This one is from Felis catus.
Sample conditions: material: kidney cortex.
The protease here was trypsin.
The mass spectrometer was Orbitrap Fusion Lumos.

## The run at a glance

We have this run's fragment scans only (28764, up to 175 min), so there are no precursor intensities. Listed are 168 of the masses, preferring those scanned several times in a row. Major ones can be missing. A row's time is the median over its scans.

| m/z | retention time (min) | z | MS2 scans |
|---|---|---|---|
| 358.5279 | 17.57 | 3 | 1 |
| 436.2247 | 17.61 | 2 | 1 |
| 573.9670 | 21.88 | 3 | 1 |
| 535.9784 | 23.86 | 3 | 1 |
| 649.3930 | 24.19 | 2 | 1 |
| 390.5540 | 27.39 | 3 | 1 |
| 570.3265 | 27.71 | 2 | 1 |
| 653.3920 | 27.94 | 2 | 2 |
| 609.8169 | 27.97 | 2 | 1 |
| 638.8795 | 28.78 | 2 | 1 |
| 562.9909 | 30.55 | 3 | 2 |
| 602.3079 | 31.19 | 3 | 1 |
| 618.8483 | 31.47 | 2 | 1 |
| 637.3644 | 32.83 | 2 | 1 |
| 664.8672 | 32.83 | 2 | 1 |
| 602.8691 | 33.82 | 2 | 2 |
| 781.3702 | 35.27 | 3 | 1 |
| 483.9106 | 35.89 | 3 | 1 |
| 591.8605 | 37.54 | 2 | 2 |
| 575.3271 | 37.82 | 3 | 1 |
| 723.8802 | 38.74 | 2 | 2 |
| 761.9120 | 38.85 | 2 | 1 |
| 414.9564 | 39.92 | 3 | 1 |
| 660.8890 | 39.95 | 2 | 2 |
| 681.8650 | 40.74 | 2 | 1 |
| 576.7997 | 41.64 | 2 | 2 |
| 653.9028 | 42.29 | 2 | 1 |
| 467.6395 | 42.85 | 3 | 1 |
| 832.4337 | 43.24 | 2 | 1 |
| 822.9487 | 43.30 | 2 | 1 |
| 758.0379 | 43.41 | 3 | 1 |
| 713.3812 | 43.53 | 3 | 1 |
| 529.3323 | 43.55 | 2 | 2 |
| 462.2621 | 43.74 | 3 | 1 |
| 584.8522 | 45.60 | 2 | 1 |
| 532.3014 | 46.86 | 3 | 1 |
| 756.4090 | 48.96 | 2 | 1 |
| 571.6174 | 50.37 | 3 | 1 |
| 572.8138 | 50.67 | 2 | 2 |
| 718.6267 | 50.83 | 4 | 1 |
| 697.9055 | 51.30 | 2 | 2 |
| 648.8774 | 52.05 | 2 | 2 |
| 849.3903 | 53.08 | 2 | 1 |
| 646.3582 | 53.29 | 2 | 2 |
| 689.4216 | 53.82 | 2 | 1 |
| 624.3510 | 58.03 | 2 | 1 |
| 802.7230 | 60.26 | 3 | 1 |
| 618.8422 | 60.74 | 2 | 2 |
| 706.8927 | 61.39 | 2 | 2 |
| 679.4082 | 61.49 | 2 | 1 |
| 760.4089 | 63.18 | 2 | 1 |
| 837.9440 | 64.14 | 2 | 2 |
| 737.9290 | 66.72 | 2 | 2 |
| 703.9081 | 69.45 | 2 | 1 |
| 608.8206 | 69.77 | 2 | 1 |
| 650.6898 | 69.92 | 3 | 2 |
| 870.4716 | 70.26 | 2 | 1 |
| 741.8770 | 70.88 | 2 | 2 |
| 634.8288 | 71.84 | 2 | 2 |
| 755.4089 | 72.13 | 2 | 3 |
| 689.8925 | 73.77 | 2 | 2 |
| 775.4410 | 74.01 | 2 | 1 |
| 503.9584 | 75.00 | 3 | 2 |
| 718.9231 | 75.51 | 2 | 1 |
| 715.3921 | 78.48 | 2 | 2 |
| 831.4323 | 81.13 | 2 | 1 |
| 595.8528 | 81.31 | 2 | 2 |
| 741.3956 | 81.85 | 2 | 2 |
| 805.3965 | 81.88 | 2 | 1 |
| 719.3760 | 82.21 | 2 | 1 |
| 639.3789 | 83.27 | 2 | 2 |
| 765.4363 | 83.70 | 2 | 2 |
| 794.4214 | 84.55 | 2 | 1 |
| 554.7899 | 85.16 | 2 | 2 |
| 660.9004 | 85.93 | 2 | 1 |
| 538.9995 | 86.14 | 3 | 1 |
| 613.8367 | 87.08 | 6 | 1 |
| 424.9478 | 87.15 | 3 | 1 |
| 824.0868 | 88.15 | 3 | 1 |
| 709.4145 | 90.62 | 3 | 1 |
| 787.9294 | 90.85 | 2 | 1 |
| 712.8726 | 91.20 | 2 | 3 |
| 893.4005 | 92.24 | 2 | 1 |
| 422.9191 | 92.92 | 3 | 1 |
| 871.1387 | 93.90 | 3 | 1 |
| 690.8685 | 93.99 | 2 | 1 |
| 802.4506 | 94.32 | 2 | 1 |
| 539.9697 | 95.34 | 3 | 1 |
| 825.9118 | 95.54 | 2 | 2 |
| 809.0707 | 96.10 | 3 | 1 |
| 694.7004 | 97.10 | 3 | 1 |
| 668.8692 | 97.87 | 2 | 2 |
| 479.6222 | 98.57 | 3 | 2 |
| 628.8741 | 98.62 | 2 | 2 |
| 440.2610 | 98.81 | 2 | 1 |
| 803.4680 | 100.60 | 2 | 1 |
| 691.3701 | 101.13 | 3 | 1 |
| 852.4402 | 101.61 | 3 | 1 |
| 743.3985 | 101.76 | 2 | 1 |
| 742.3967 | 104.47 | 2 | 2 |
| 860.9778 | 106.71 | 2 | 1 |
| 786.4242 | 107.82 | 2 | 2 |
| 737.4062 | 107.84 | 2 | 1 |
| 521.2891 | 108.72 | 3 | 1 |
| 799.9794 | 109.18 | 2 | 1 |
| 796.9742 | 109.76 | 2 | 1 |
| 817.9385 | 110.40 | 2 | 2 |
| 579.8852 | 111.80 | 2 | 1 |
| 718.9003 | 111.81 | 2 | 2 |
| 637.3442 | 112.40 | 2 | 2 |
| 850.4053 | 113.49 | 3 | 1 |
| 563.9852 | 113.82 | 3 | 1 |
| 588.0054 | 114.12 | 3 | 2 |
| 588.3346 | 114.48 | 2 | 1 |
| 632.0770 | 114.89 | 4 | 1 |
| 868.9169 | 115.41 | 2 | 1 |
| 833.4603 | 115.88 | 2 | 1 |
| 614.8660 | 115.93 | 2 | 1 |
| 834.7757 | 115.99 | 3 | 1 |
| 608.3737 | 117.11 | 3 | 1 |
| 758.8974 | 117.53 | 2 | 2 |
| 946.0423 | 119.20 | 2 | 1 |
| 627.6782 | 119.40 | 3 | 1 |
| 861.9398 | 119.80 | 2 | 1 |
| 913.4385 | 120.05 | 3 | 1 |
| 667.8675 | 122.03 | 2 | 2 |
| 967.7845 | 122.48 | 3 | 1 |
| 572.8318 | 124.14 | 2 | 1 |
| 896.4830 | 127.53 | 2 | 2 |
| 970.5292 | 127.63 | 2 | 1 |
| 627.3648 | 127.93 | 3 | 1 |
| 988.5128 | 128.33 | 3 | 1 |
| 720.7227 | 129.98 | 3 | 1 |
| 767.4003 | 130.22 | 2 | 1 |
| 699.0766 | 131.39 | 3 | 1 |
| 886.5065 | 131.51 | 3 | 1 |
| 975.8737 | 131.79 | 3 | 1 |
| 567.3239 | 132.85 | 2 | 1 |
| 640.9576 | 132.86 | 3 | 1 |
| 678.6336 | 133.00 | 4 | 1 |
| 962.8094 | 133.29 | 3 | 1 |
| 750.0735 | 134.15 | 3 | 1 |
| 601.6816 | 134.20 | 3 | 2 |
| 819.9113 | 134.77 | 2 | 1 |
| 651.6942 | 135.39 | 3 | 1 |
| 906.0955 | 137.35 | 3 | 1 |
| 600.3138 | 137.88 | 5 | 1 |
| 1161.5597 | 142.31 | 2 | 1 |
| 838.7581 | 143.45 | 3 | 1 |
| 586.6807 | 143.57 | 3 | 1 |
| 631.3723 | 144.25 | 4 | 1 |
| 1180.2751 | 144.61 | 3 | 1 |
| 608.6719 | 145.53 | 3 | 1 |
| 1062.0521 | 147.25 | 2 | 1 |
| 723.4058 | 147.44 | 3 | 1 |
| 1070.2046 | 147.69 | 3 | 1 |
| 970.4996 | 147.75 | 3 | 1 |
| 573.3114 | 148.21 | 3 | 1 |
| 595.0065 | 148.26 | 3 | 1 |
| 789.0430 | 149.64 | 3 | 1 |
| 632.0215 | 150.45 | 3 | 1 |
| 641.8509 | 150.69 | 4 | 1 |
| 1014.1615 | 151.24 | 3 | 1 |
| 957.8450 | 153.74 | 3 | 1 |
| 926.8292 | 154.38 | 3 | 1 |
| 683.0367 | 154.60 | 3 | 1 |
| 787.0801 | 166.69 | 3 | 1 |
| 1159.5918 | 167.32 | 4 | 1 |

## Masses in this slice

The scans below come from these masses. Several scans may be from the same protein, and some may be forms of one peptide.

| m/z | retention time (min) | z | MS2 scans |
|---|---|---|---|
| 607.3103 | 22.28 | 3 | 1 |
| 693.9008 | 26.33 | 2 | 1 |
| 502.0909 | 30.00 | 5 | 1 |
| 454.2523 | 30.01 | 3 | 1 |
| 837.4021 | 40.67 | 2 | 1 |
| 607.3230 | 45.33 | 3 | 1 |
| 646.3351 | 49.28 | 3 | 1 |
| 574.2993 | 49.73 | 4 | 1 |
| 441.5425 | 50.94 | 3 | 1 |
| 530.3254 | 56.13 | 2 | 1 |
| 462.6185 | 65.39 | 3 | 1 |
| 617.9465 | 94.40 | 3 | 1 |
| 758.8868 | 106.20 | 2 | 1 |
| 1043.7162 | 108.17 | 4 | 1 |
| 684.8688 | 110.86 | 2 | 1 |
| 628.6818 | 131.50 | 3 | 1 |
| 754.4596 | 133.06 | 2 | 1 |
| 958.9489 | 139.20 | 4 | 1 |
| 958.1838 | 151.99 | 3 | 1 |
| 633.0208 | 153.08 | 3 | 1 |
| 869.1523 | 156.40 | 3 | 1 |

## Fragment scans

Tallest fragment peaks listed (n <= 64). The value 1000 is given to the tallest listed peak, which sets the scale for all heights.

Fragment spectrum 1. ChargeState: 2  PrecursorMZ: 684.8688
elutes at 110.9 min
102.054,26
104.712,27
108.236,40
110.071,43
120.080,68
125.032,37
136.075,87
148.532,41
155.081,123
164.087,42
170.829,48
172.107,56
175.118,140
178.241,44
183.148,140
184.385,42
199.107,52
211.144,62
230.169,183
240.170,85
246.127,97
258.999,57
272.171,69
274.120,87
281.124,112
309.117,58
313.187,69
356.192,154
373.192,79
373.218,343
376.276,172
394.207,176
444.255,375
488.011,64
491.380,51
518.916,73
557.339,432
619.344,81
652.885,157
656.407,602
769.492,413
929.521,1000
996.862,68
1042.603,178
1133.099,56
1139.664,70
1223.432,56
Assignments: none made
Candidates: unidentified

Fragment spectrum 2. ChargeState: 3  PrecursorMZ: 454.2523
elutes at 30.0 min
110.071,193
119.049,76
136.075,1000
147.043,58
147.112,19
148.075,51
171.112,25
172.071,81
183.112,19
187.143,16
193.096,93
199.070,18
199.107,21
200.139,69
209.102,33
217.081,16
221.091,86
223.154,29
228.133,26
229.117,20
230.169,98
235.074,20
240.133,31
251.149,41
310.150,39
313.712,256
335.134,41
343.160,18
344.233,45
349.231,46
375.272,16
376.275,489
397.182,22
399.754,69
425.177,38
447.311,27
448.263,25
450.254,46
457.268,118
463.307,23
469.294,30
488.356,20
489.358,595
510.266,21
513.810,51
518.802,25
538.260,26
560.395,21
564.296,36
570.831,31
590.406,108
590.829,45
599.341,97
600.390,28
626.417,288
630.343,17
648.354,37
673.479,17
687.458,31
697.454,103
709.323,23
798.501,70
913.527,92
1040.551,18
Assignments:
imm H	110.07
imm Y	136.08
internal GN	172.07
a2+	193.10
internal DT-H2O	199.07
internal NI-CO	200.14
internal AH	209.10
internal DT	217.08
b2+	221.09
internal HL-CO	223.15
internal NI	228.13
internal ID	229.12
intact tag	230.17
internal HL	251.15
internal TAH	310.15
y3++	313.71
b3+	335.13
internal NID	343.16
y4++	349.23
y1+	376.28
y5++	399.75
internal DTAH	425.18
y6-H2O++	448.26
y6++	457.27
y2+	489.36
y7++	513.81
y8++	570.83
y9-NH3++	590.83
y9++	599.34
y3+	626.42
y4+	697.45
y5+	798.50
y6+	913.53
Candidates:
1. YGNIDTAHLK[TMT6plex] | confident
Source protein: Glycine cleavage system P protein (GLDC, A0ABI7X759)

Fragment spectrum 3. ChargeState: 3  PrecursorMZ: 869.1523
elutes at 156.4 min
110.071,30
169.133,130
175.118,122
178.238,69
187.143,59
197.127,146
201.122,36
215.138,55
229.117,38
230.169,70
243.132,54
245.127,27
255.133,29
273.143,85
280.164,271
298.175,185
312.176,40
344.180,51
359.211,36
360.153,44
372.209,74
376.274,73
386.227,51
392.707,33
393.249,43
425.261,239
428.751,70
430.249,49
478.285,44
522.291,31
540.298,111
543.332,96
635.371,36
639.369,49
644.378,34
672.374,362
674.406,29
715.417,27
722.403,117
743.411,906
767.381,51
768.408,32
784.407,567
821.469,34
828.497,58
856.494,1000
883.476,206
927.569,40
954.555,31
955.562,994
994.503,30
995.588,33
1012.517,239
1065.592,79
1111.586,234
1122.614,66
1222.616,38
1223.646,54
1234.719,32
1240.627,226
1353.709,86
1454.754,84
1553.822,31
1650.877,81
Assignments:
imm H	110.07
internal VP-CO	169.13
y1+	175.12
internal TI-CO	187.14
internal VP	197.13
internal VT	201.12
internal TI	215.14
internal EV	229.12
intact tag	230.17
internal LE	243.13
internal PF	245.13
internal PVT-H2O	280.16
internal PVT	298.18
y2+	312.18
y5++	344.18
b1+	359.21
internal PFD	360.15
y6++	392.71
y3+	425.26
b2+	430.25
internal PVTIE	540.30
b3+	543.33
internal PVTIEV	639.37
a4+	644.38
b4+	672.37
a5+	715.42
b5+	743.41
y6-NH3+	767.38
y13-H2O++	768.41
y6+	784.41
a6+	828.50
b6+	856.49
y7+	883.48
a7+	927.57
b7+	955.56
y8-H2O+	994.50
y8+	1012.52
y9+	1111.59
y10-H2O+	1222.62
b10-H2O+	1234.72
y10+	1240.63
y11+	1353.71
y12+	1454.75
y13+	1553.82
y14+	1650.88
Candidates:
1. [TMT6plex]-EALEALVPVTIEVEVPFDLHR | confident
Source protein: Vigilin (HDLBP, A0ABI7XHM9)

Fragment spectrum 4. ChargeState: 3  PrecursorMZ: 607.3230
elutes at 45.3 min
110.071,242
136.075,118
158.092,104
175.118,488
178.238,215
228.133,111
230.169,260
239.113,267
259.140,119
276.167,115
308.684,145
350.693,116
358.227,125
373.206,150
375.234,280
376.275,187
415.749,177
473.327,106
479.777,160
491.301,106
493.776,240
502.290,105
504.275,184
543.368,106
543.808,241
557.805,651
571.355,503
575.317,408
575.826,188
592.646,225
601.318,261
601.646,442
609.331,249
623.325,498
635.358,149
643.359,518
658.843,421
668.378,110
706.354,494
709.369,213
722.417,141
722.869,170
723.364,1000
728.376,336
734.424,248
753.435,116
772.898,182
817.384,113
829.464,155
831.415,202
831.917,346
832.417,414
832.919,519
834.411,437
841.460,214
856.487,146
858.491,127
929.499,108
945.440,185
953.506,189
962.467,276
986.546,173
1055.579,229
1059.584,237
Assignments:
y1-NH3+	158.09
y1+	175.12
intact tag	230.17
y2-NH3+	259.14
y2+	276.17
b4++	373.21
y3+	375.23
b6++	493.78
y4+	504.28
b7++	557.81
y5+	575.32
precursor-H2O+++	601.32
precursor-NH3+++	601.65
b8++	623.33
b9++	658.84
y6+	706.35
y12-NH3++	722.87
b10++	723.36
b4-NH3+	728.38
b11++	772.90
y7-NH3+	817.38
y7+	834.41
b5-NH3+	841.46
b5+	858.49
y8-NH3+	945.44
y8+	962.47
b6+	986.55
Candidates:
1. [TMT6plex]-ERETLQQMAEVTR | confident
Source protein: Glucosidase 2 subunit beta (PRKCSH, A0ABI7ZR54)

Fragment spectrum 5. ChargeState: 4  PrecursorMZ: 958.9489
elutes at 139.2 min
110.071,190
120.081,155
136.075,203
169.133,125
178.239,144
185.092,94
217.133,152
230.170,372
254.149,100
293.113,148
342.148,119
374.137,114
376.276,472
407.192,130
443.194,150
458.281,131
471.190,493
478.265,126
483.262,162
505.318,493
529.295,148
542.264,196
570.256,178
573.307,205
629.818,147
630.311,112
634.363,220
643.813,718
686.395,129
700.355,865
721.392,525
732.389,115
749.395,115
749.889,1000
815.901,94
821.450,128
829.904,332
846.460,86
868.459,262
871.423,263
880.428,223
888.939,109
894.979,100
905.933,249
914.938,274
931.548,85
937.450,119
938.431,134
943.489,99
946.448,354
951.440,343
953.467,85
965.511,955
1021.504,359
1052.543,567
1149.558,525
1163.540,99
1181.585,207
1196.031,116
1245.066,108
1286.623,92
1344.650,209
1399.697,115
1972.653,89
Assignments:
imm H	110.07
imm F	120.08
imm Y	136.08
internal SP	185.09
intact tag	230.17
internal YE	293.11
internal PPM[Oxidation]	342.15
internal PM[Oxidation]E	374.14
y1+	376.28
b2+	458.28
internal PPM[Oxidation]E	471.19
y6++	483.26
y2+	505.32
internal PPM[Oxidation]EV	570.26
b3+	573.31
y3+	634.36
b9++	643.81
b4+	686.40
b10++	700.36
y4+	721.39
b11++	749.89
b12++	829.90
y5+	868.46
b13-H2O++	871.42
b13++	880.43
b14-H2O++	951.44
y6+	965.51
b7+	1021.50
y7+	1052.54
b8+	1149.56
y8+	1181.59
b19++	1245.07
b9+	1286.62
y9+	1344.65
b10+	1399.70
Candidates:
1. [TMT6plex]-IDDIYGDQHLVC[Carbamidomethyl]TC[Carbamidomethyl]PPM[Oxidation]EVYESPFSEEK[TMT6plex] | confident
Source protein: Glycine cleavage system P protein (GLDC, A0ABI7X759)

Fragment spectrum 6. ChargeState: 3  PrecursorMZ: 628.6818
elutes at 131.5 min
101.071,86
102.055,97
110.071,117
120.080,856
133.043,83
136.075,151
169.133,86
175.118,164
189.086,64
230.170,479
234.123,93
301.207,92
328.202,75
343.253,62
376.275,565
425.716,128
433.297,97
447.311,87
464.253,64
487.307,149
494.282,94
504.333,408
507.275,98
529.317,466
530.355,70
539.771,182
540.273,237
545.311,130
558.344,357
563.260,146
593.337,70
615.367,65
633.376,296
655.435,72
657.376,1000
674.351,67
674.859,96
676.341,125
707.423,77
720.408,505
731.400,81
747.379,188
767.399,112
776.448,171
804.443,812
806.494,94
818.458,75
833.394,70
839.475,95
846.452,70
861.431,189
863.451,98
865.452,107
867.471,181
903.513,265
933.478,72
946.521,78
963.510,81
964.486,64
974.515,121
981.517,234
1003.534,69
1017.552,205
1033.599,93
Assignments:
imm Q	101.07
imm E	102.06
imm F	120.08
intact tag	230.17
b1+	301.21
y1+	376.28
y2-NH3+	487.31
y2+	504.33
b3+	529.32
y3-H2O+	615.37
y3+	633.38
b4+	657.38
y4+	720.41
a5+	776.45
b5+	804.44
y5+	867.47
b6+	903.51
y6-H2O+	963.51
y6-NH3+	964.49
y6+	981.52
b7+	1017.55
Candidates:
1. [TMT6plex]-ALDQFVNFSEQK[TMT6plex] | confident
Source protein: Structural maintenance of chromosomes protein (SMC3, A0ABI7W0R9)

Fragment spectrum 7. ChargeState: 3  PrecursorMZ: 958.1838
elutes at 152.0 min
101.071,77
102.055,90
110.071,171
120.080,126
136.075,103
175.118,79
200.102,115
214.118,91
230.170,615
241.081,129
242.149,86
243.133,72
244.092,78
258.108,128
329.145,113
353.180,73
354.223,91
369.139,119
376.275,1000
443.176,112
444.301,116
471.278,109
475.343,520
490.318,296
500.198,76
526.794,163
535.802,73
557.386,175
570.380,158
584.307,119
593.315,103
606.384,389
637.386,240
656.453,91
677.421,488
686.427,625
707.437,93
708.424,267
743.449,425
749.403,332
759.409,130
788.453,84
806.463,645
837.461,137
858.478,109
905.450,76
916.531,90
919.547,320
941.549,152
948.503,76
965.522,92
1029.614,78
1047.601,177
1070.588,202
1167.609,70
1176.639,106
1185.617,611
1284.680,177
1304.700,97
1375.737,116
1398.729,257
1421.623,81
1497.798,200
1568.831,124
Assignments:
imm Q	101.07
imm E	102.06
internal AQ	200.10
internal VN	214.12
intact tag	230.17
internal QI	242.15
internal LE	243.13
internal QE	258.11
internal DVN	329.15
y1+	376.28
internal PTED	443.18
b2+	444.30
y2+	475.34
b3+	557.39
y3+	606.38
y4+	677.42
b4+	686.43
b5+	743.45
y5-H2O+	788.45
y5+	806.46
y6+	919.55
b7+	941.55
y7+	1047.60
b8+	1070.59
b9-H2O+	1167.61
y8+	1176.64
b9+	1185.62
b10+	1284.68
y9+	1304.70
y10+	1375.74
b11+	1398.73
b12+	1497.80
b13+	1568.83
Candidates:
1. [TMT6plex]-ITLEGPTEDVNVAQEQIEAMVK[TMT6plex] | confident
Source protein: Vigilin (HDLBP, A0ABI7XHM9)

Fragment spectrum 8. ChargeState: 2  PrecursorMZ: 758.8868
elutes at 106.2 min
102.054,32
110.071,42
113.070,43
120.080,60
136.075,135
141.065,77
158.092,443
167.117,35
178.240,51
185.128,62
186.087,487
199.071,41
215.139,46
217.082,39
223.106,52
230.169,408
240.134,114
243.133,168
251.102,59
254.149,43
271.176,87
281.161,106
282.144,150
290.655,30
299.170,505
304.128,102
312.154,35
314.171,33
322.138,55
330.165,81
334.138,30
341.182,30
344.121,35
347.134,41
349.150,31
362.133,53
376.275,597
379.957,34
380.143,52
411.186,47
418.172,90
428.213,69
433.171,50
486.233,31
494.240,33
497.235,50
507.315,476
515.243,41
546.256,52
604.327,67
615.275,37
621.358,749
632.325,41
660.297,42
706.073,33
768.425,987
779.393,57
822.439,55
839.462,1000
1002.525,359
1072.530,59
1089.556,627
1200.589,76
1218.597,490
Assignments:
imm E	102.05
imm F	120.08
imm Y	136.08
a2+	158.09
internal AL	185.13
b2+	186.09
internal ES-H2O	199.07
internal LE-CO	215.14
internal ES	217.08
internal SY-CO	223.11
intact tag	230.17
internal LE	243.13
internal SY	251.10
a3+	271.18
b3-H2O+	281.16
b3-NH3+	282.14
b3+	299.17
internal SYA-H2O	304.13
internal LES-H2O	312.15
internal ALE	314.17
internal SYA	322.14
internal LES	330.17
internal ESY-H2O	362.13
y1+	376.28
internal ESY	380.14
b4-NH3+	411.19
b4+	428.21
b5-H2O+	497.24
y2+	507.32
b5+	515.24
y3-NH3+	604.33
y3+	621.36
b6-H2O+	660.30
y4+	768.43
y5-NH3+	822.44
y5+	839.46
y6+	1002.53
y7-NH3+	1072.53
y7+	1089.56
y8-H2O+	1200.59
y8+	1218.60
Candidates:
1. NALESYAFNMK[TMT6plex] | confident
Source protein: Heat shock protein family A (Hsp70) member 1B (LOC105260573, A0ABI7Y0D6)

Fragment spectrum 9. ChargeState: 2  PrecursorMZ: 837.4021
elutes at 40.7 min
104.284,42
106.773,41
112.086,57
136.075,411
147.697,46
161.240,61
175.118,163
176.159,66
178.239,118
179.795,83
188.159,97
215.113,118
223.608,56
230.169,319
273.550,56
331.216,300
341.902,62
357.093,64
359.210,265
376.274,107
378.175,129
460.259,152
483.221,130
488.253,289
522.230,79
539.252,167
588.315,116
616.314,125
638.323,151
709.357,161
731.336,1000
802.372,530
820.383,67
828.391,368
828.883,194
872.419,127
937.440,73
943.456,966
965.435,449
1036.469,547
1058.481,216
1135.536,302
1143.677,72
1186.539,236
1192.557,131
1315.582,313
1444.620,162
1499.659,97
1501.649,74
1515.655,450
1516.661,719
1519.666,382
Assignments:
imm R-NH3	112.09
imm Y	136.08
y1+	175.12
y2-NH3+	215.11
intact tag	230.17
a1+	331.22
b1+	359.21
y3-NH3+	378.18
a2+	460.26
b2+	488.25
y5-NH3+	522.23
y5+	539.25
a3+	588.32
b3+	616.31
y6+	638.32
y7+	709.36
b4+	731.34
b5+	802.37
precursor-H2O++	828.39
precursor-NH3++	828.88
y8+	872.42
a6+	937.44
y9+	943.46
b6+	965.44
b7+	1036.47
y10+	1058.48
b8+	1135.54
y11+	1186.54
b9+	1192.56
y12+	1315.58
Candidates:
1. [TMT6plex]-EEQDAYAVGSYGR | confident
Source protein: Acetyl-CoA acetyltransferase, mitochondrial (ACAT1, A0ABI7XE45)

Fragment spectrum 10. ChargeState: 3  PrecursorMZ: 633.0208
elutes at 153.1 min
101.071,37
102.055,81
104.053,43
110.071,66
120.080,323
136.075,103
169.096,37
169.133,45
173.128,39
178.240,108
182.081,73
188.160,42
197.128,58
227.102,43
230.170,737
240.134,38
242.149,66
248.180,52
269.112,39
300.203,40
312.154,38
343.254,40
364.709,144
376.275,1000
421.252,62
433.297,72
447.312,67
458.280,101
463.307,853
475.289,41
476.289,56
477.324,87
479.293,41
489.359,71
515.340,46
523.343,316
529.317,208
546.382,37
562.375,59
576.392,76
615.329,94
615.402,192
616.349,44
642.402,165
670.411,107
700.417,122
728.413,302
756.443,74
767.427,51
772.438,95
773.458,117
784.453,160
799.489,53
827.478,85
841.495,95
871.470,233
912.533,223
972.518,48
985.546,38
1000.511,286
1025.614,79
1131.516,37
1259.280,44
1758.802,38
Assignments:
imm E	102.06
imm F	120.08
intact tag	230.17
b1+	343.25
y1+	376.28
b2+	458.28
y2+	523.34
b3+	529.32
b4+	642.40
y3+	670.41
b5+	756.44
y4-NH3+	767.43
y4+	784.45
b6+	871.47
a7+	972.52
b7+	1000.51
Candidates:
1. [TMT6plex]-LDALNDEINFFK[TMT6plex] | confident
Source protein: Keratin, type II cytoskeletal 7 (KRT7, A0ABI8AL73) (or a close relative)

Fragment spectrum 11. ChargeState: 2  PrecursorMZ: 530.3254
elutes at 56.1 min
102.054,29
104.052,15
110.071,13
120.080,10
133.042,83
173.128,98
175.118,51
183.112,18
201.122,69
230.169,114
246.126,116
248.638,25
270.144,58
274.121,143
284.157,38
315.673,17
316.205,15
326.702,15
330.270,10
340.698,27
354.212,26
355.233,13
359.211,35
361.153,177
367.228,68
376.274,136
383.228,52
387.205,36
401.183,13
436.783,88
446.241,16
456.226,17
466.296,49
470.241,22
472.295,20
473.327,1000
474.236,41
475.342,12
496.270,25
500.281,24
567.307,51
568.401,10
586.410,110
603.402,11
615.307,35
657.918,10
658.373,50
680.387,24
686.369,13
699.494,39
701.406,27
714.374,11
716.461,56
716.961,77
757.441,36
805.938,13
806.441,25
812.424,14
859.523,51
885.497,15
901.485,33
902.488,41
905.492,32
Assignments:
imm C(cam)	133.04
a2+	173.13
b2-H2O+	183.11
b2+	201.12
intact tag	230.17
internal C[Carbamidomethyl]L-CO	246.13
internal C[Carbamidomethyl]L	274.12
b3+	361.15
y1+	376.27
internal C[Carbamidomethyl]LI	387.21
a4+	446.24
b4-H2O+	456.23
y2+	473.33
b4+	474.24
y3-H2O+	568.40
y3+	586.41
y4+	699.49
y5+	859.52
Candidates:
1. TVC[Carbamidomethyl]LIPK[TMT6plex] | confident
Source protein: Glycine cleavage system P protein (GLDC, A0ABI7X759)

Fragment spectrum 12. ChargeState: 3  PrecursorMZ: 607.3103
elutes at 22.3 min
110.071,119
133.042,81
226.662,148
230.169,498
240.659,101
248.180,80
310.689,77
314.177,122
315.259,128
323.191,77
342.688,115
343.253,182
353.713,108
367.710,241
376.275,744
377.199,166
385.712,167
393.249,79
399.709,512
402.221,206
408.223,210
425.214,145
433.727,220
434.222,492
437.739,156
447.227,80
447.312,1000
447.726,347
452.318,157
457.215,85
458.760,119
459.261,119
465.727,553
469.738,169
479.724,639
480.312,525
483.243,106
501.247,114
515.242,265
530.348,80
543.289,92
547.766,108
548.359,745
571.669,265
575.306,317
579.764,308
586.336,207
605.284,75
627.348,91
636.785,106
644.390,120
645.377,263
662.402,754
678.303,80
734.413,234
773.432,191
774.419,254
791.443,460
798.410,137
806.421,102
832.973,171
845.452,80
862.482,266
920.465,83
Assignments:
imm H	110.07
imm C(cam)	133.04
intact tag	230.17
b2++	240.66
b3++	314.18
a1+	315.26
y4-NH3++	323.19
b4++	342.69
b1+	343.25
y1+	376.28
b5++	399.71
y2+	447.31
a2+	452.32
b6++	479.72
b2+	480.31
b7++	515.24
y3-H2O+	530.35
y3+	548.36
b8++	579.76
b3+	627.35
b9++	636.79
y4-H2O+	644.39
y4-NH3+	645.38
y4+	662.40
b10-H2O++	678.30
b5-CH4SO+	734.41
y5-H2O+	773.43
y5-NH3+	774.42
y5+	791.44
b5+	798.41
y6-NH3+	845.45
y6+	862.48
Candidates:
1. [TMT6plex]-IHM[Oxidation]GNC[Carbamidomethyl]AENTAK[TMT6plex] | confident
Source protein: Acetyl-CoA acetyltransferase, mitochondrial (ACAT1, A0ABI7XE45)

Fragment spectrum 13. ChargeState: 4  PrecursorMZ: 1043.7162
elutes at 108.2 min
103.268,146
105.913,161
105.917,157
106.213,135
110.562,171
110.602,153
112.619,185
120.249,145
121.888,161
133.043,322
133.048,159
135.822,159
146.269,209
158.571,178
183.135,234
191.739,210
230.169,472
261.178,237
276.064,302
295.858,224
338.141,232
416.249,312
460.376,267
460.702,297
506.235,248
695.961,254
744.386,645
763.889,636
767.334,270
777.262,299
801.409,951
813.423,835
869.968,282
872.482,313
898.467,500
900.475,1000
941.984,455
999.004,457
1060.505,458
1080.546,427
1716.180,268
Assignments:
imm C(cam)	133.04
intact tag	230.17
internal C[Carbamidomethyl]D	276.06
b1+	416.25
b4+	744.39
y8++	763.89
b5+	801.41
y9++	813.42
y10++	869.97
a6+	872.48
y11++	898.47
b6+	900.48
y12++	941.98
y13++	999.00
b7+	1060.51
y14++	1080.55
Candidates:
1. [TMT6plex]-WVNDGVC[Carbamidomethyl]DC[Carbamidomethyl]C[Carbamidomethyl]DGTDEYNSGIVC[Carbamidomethyl]ENTC[Carbamidomethyl]K[TMT6plex]EK[TMT6plex] | fairly confident
Source protein: Glucosidase 2 subunit beta (PRKCSH, A0ABI7ZR54)

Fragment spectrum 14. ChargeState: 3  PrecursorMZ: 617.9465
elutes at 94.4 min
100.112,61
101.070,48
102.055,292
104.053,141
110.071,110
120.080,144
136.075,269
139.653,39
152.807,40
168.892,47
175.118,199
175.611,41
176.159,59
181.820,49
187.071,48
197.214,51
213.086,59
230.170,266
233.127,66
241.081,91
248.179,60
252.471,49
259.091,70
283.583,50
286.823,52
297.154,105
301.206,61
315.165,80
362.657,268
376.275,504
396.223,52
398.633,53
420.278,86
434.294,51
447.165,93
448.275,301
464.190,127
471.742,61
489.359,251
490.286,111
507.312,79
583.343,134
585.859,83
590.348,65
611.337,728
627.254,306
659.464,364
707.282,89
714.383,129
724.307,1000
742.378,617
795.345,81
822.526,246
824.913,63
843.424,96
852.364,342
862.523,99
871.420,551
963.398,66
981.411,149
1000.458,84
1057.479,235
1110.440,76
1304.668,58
Assignments:
imm E	102.06
imm M	104.05
imm F	120.08
imm Y	136.08
y1+	175.12
internal EG	187.07
intact tag	230.17
internal EE-H2O	241.08
internal EE	259.09
b1+	301.21
y5++	362.66
a2+	420.28
y3-NH3+	447.17
b2+	448.28
y3+	464.19
a3+	583.34
b3+	611.34
y4+	627.25
y5-NH3+	707.28
a4+	714.38
y5+	724.31
b4+	742.38
y6+	795.35
a5+	843.42
y7+	852.36
b5+	871.42
y8-H2O+	963.40
y8+	981.41
b6+	1000.46
b7+	1057.48
y9+	1110.44
Candidates:
1. [TMT6plex]-AFYMEEGAPYC[Carbamidomethyl]ER | confident
Source protein: PDZ and LIM domain protein 7 (PDLIM7, A0ABI7Y8F4)

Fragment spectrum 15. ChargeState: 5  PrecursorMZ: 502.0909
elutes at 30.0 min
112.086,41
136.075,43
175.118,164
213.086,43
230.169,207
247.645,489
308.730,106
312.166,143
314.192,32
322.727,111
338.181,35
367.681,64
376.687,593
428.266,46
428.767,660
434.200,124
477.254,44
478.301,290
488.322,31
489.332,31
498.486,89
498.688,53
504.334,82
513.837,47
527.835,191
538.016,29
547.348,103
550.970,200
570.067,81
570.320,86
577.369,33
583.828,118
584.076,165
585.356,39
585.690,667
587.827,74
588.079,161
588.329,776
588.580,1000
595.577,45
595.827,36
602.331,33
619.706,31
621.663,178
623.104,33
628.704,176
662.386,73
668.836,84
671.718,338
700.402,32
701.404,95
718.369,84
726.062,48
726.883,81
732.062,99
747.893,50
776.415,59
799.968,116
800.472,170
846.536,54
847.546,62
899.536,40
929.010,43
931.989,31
Assignments:
imm R-NH3	112.09
imm Y	136.08
y1+	175.12
internal PD	213.09
intact tag	230.17
y3++	247.65
y4++	312.17
y2-NH3+	314.19
b2++	322.73
y5-H2O++	367.68
y5++	376.69
b4++	428.77
y6++	434.20
y3-NH3+	477.25
b5++	478.30
precursor-H2O^5	498.49
precursor-NH3^5	498.69
b8+++	504.33
b6++	527.84
b9+++	547.35
y11+++	550.97
b7++	577.37
b10+++	585.69
internal K[TMT6plex]ED	602.33
y13+++	621.66
b11+++	628.70
y8-NH3++	668.84
b12+++	671.72
internal VK[TMT6plex]ED	701.40
y9-NH3++	718.37
y9++	726.88
y10++	776.42
y13++	931.99
Candidates:
1. [TMT6plex]-GK[TMT6plex]PDVVVK[TMT6plex]EDEEYRR | confident
Source protein: Acetyl-CoA acetyltransferase, mitochondrial (ACAT1, A0ABI7XE45)

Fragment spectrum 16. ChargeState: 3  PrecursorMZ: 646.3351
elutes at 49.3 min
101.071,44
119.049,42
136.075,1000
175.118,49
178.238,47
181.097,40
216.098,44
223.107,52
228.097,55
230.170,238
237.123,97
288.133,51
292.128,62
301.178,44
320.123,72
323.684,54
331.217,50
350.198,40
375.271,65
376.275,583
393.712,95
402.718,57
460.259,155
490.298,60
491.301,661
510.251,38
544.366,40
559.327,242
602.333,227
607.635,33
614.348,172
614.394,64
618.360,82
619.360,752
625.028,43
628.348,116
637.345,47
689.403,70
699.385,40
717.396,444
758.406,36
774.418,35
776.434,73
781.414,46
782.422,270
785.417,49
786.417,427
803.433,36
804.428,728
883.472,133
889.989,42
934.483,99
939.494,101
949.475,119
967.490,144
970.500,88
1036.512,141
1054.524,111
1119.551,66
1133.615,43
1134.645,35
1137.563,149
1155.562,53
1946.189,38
Assignments:
imm Q	101.07
imm Y	136.08
intact tag	230.17
internal YQ	292.13
y3-H2O++	301.18
b1+	331.22
y1+	376.28
b2+	460.26
y2+	491.30
b3+	559.33
y3-NH3+	602.33
y3+	619.36
b4-H2O+	628.35
a5+	689.40
b5-H2O+	699.39
b5+	717.40
a6+	776.43
y4+	782.42
b6-H2O+	786.42
b6+	804.43
y5+	883.47
a7+	939.49
b7-H2O+	949.48
b7+	967.49
y6+	970.50
b8-H2O+	1036.51
b8+	1054.52
b9-H2O+	1137.56
b9+	1155.56
Candidates:
1. [TMT6plex]-TEVSASYSTYQDK[TMT6plex] | confident
Source protein: Membrane cofactor protein (LOC102899273, A0ABI7W837)

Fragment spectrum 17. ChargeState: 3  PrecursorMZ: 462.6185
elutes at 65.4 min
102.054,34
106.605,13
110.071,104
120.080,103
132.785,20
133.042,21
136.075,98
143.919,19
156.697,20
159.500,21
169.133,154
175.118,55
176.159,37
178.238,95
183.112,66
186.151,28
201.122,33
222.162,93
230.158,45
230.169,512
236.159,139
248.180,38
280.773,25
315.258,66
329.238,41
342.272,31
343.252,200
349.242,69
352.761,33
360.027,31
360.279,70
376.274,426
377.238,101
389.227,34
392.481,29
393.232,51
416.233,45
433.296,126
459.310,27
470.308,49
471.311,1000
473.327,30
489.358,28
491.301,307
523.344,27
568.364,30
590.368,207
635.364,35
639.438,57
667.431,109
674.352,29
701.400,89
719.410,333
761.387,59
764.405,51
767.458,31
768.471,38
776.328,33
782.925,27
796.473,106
Assignments:
imm E	102.05
intact tag	230.17
a1+	315.26
b1+	343.25
y1+	376.27
b2+	471.31
y2+	491.30
b3+	568.36
y3+	590.37
a4+	639.44
b4+	667.43
y4-H2O+	701.40
y4+	719.41
b5+	796.47
Candidates:
1. [TMT6plex]-IQPVEVDK[TMT6plex] | confident
Source protein: Glycine cleavage system P protein (GLDC, A0ABI7X759)

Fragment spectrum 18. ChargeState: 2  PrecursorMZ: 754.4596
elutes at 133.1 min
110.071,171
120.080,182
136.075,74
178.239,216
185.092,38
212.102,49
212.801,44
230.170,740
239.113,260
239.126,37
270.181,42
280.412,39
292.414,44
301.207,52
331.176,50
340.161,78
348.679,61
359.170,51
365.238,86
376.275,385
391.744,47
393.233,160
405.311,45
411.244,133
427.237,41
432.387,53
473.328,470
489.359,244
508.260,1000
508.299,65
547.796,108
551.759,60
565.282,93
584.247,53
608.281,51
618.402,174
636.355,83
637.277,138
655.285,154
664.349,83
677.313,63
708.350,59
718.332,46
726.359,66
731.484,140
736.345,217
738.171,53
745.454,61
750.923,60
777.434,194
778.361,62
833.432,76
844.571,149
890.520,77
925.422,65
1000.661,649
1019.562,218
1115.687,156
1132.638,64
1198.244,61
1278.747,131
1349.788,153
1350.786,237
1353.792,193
Assignments:
imm Y	136.08
intact tag	230.17
internal GVL	270.18
a1+	365.24
y1+	376.28
b1+	393.23
y2+	489.36
b2+	508.26
b3+	565.28
y3+	618.40
a4+	636.36
b4+	664.35
y4+	731.48
precursor-H2O++	745.45
b5+	777.43
y5+	844.57
b6+	890.52
y7+	1000.66
b7+	1019.56
y8+	1115.69
b8+	1132.64
Candidates:
1. [TMT6plex]-YN[Deamidated]GVLIELK[TMT6plex] | confident
Source protein: Glycine cleavage system P protein (GLDC, A0ABI7X759)

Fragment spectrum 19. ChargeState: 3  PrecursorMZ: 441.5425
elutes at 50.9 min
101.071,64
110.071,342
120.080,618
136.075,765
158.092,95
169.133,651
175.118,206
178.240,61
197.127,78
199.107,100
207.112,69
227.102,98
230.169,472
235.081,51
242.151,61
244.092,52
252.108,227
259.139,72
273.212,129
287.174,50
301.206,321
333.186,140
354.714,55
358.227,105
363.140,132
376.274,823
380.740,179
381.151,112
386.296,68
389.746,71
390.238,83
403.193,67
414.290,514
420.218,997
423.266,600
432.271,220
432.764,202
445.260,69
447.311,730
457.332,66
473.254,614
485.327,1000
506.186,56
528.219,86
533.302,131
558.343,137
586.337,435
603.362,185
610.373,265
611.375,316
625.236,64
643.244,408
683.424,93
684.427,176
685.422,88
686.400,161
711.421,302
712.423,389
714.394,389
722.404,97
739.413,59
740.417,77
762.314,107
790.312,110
Assignments:
imm H	110.07
imm F	120.08
y1-NH3+	158.09
y1+	175.12
b2-NH3+	235.08
b2+	252.11
y2-NH3+	259.14
y3+	333.19
b3-H2O+	363.14
b3+	381.15
y4-NH3+	403.19
y4+	420.22
internal NEFD	506.19
b4+	528.22
y5+	533.30
b5-H2O+	625.24
b5+	643.24
a6+	762.31
b6+	790.31
Candidates:
1. HNEFDFISGTR | confident
Source protein: 3'-phosphoadenosine 5'-phosphosulfate synthase 2 (PAPSS2, A0ABI7WD07)

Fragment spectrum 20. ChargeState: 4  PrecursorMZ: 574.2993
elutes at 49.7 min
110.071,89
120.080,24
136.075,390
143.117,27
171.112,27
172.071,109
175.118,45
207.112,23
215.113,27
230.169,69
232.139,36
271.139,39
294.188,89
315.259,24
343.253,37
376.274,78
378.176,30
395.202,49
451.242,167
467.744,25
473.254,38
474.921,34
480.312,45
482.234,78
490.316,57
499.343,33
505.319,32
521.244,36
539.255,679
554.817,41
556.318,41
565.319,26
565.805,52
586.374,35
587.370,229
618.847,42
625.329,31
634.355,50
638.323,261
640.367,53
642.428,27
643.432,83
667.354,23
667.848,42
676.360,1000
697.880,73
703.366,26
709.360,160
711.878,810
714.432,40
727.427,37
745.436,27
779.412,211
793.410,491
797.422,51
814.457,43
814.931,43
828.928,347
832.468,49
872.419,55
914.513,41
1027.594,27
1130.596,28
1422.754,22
Against scan 9, this peptide measures about 620.38 Da heavier. The peaks in common include that scan's y1+, y5+, y6+, y7+ and y8+. Moved by the same mass: that scan's b5+ to 1422.75 (b10+ here).
Assignments:
imm H	110.07
imm Y	136.08
internal AV-CO	143.12
internal AV	171.11
y1+	175.12
y2-NH3+	215.11
intact tag	230.17
y2+	232.14
a1+	315.26
b1+	343.25
y3-NH3+	378.18
y3+	395.20
b9+++	451.24
b10+++	474.92
b2+	480.31
y4+	482.23
y5-H2O+	521.24
y5+	539.26
b7++	554.82
b8++	618.85
y6+	638.32
b9-H2O++	667.35
b9-NH3++	667.85
b9++	676.36
b10-NH3++	703.37
y7+	709.36
b10++	711.88
b11++	793.41
b12++	828.93
y8+	872.42
b10+	1422.75
Candidates:
1. [TMT6plex]-LHITREEQDAYAVGSYGR | confident
Source protein: Acetyl-CoA acetyltransferase, mitochondrial (ACAT1, A0ABI7XE45)
Probably co-isolated: [TMT6plex]-VLGSQEALHPVHYEEK[TMT6plex] [z=4] - y1+ 376.27, b3+ 499.34, y2+ 505.32, b4+ 586.37, y3+ 634.36, b5+ 714.43, y4+ 797.42, b7+ 914.51, b8+ 1027.59, y7+ 1130.60

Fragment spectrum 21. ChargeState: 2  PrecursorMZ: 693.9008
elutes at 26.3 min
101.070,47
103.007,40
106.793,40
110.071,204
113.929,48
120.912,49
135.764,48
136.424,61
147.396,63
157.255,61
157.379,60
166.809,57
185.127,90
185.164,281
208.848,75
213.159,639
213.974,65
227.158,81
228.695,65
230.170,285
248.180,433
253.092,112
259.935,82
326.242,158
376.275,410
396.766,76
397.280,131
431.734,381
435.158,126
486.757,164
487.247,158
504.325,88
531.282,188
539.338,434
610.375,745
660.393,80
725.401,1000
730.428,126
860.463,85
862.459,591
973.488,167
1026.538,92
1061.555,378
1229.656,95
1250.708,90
Assignments:
imm Q	101.07
imm H	110.07
internal IA	185.13
a2+	185.16
b2+	213.16
intact tag	230.17
internal HD	253.09
b3+	326.24
y1+	376.28
b4+	397.28
y5++	431.73
y6-H2O++	486.76
y6-NH3++	487.25
y7++	531.28
y2+	539.34
y3+	610.38
y4+	725.40
y5+	862.46
y6-NH3+	973.49
y7+	1061.56
Candidates:
1. VLIAQHDAYK[TMT6plex] | confident
Source protein: Electron transfer flavoprotein subunit alpha, mitochondrial (ETFA, A0ABI7Y222)

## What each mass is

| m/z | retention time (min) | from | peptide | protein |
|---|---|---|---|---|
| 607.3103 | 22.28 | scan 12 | [TMT6plex]-IHM[Oxidation]GNC[Carbamidomethyl]AENTAK[TMT6plex] | ACAT1 |
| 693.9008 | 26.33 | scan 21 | VLIAQHDAYK[TMT6plex] | ETFA |
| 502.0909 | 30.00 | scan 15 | [TMT6plex]-GK[TMT6plex]PDVVVK[TMT6plex]EDEEYRR | ACAT1 |
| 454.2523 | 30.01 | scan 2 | YGNIDTAHLK[TMT6plex] | GLDC |
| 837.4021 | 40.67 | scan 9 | [TMT6plex]-EEQDAYAVGSYGR | ACAT1 |
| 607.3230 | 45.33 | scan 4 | [TMT6plex]-ERETLQQMAEVTR | PRKCSH |
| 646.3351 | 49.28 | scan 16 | [TMT6plex]-TEVSASYSTYQDK[TMT6plex] | Membrane cofactor protein (A0ABI7W837) |
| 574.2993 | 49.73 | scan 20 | [TMT6plex]-LHITREEQDAYAVGSYGR | ACAT1 |
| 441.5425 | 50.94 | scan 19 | HNEFDFISGTR | PAPSS2 |
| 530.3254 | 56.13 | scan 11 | TVC[Carbamidomethyl]LIPK[TMT6plex] | GLDC |
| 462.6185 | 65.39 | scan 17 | [TMT6plex]-IQPVEVDK[TMT6plex] | GLDC |
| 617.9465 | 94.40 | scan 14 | [TMT6plex]-AFYMEEGAPYC[Carbamidomethyl]ER | PDLIM7 |
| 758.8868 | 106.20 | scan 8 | NALESYAFNMK[TMT6plex] | Heat shock protein family A (Hsp70) member 1B (A0ABI7Y0D6) |
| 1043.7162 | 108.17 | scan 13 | [TMT6plex]-WVNDGVC[Carbamidomethyl]DC[Carbamidomethyl]C[Carbamidomethyl]DGTDEYNSGIVC[Carbamidomethyl]ENTC[Carbamidomethyl]K[TMT6plex]EK[TMT6plex] | PRKCSH |
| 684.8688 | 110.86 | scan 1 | unknown | - |
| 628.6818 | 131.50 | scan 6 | [TMT6plex]-ALDQFVNFSEQK[TMT6plex] | SMC3 |
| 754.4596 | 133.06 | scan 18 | [TMT6plex]-YN[Deamidated]GVLIELK[TMT6plex] | GLDC |
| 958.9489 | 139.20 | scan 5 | [TMT6plex]-IDDIYGDQHLVC[Carbamidomethyl]TC[Carbamidomethyl]PPM[Oxidation]EVYESPFSEEK[TMT6plex] | GLDC |
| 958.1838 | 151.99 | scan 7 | [TMT6plex]-ITLEGPTEDVNVAQEQIEAMVK[TMT6plex] | HDLBP |
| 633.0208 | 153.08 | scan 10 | [TMT6plex]-LDALNDEINFFK[TMT6plex] | KRT7 (or a close relative) |
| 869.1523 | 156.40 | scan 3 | [TMT6plex]-EALEALVPVTIEVEVPFDLHR | HDLBP |

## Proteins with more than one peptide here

- Scans 2, 5, 11, 17 and 18: 5 peptides of Glycine cleavage system P protein (GLDC, A0ABI7X759). These scans cover residues 238-246, 641-647, 664-681 and 988-1015 of its 1019 residues.
- Scans 3 and 7: 2 peptides of Vigilin (HDLBP, A0ABI7XHM9). These scans cover residues 408-429 and 965-985 of its 1268 residues.
- Scans 4 and 13: 2 peptides of Glucosidase 2 subunit beta (PRKCSH, A0ABI7ZR54). These scans cover residues 90-118 and 122-134 of its 562 residues.
- Scans 9, 12, 15 and 20: 4 peptides of Acetyl-CoA acetyltransferase, mitochondrial (ACAT1, A0ABI7XE45). These scans cover residues 191-202, 204-221 and 244-258 of its 427 residues.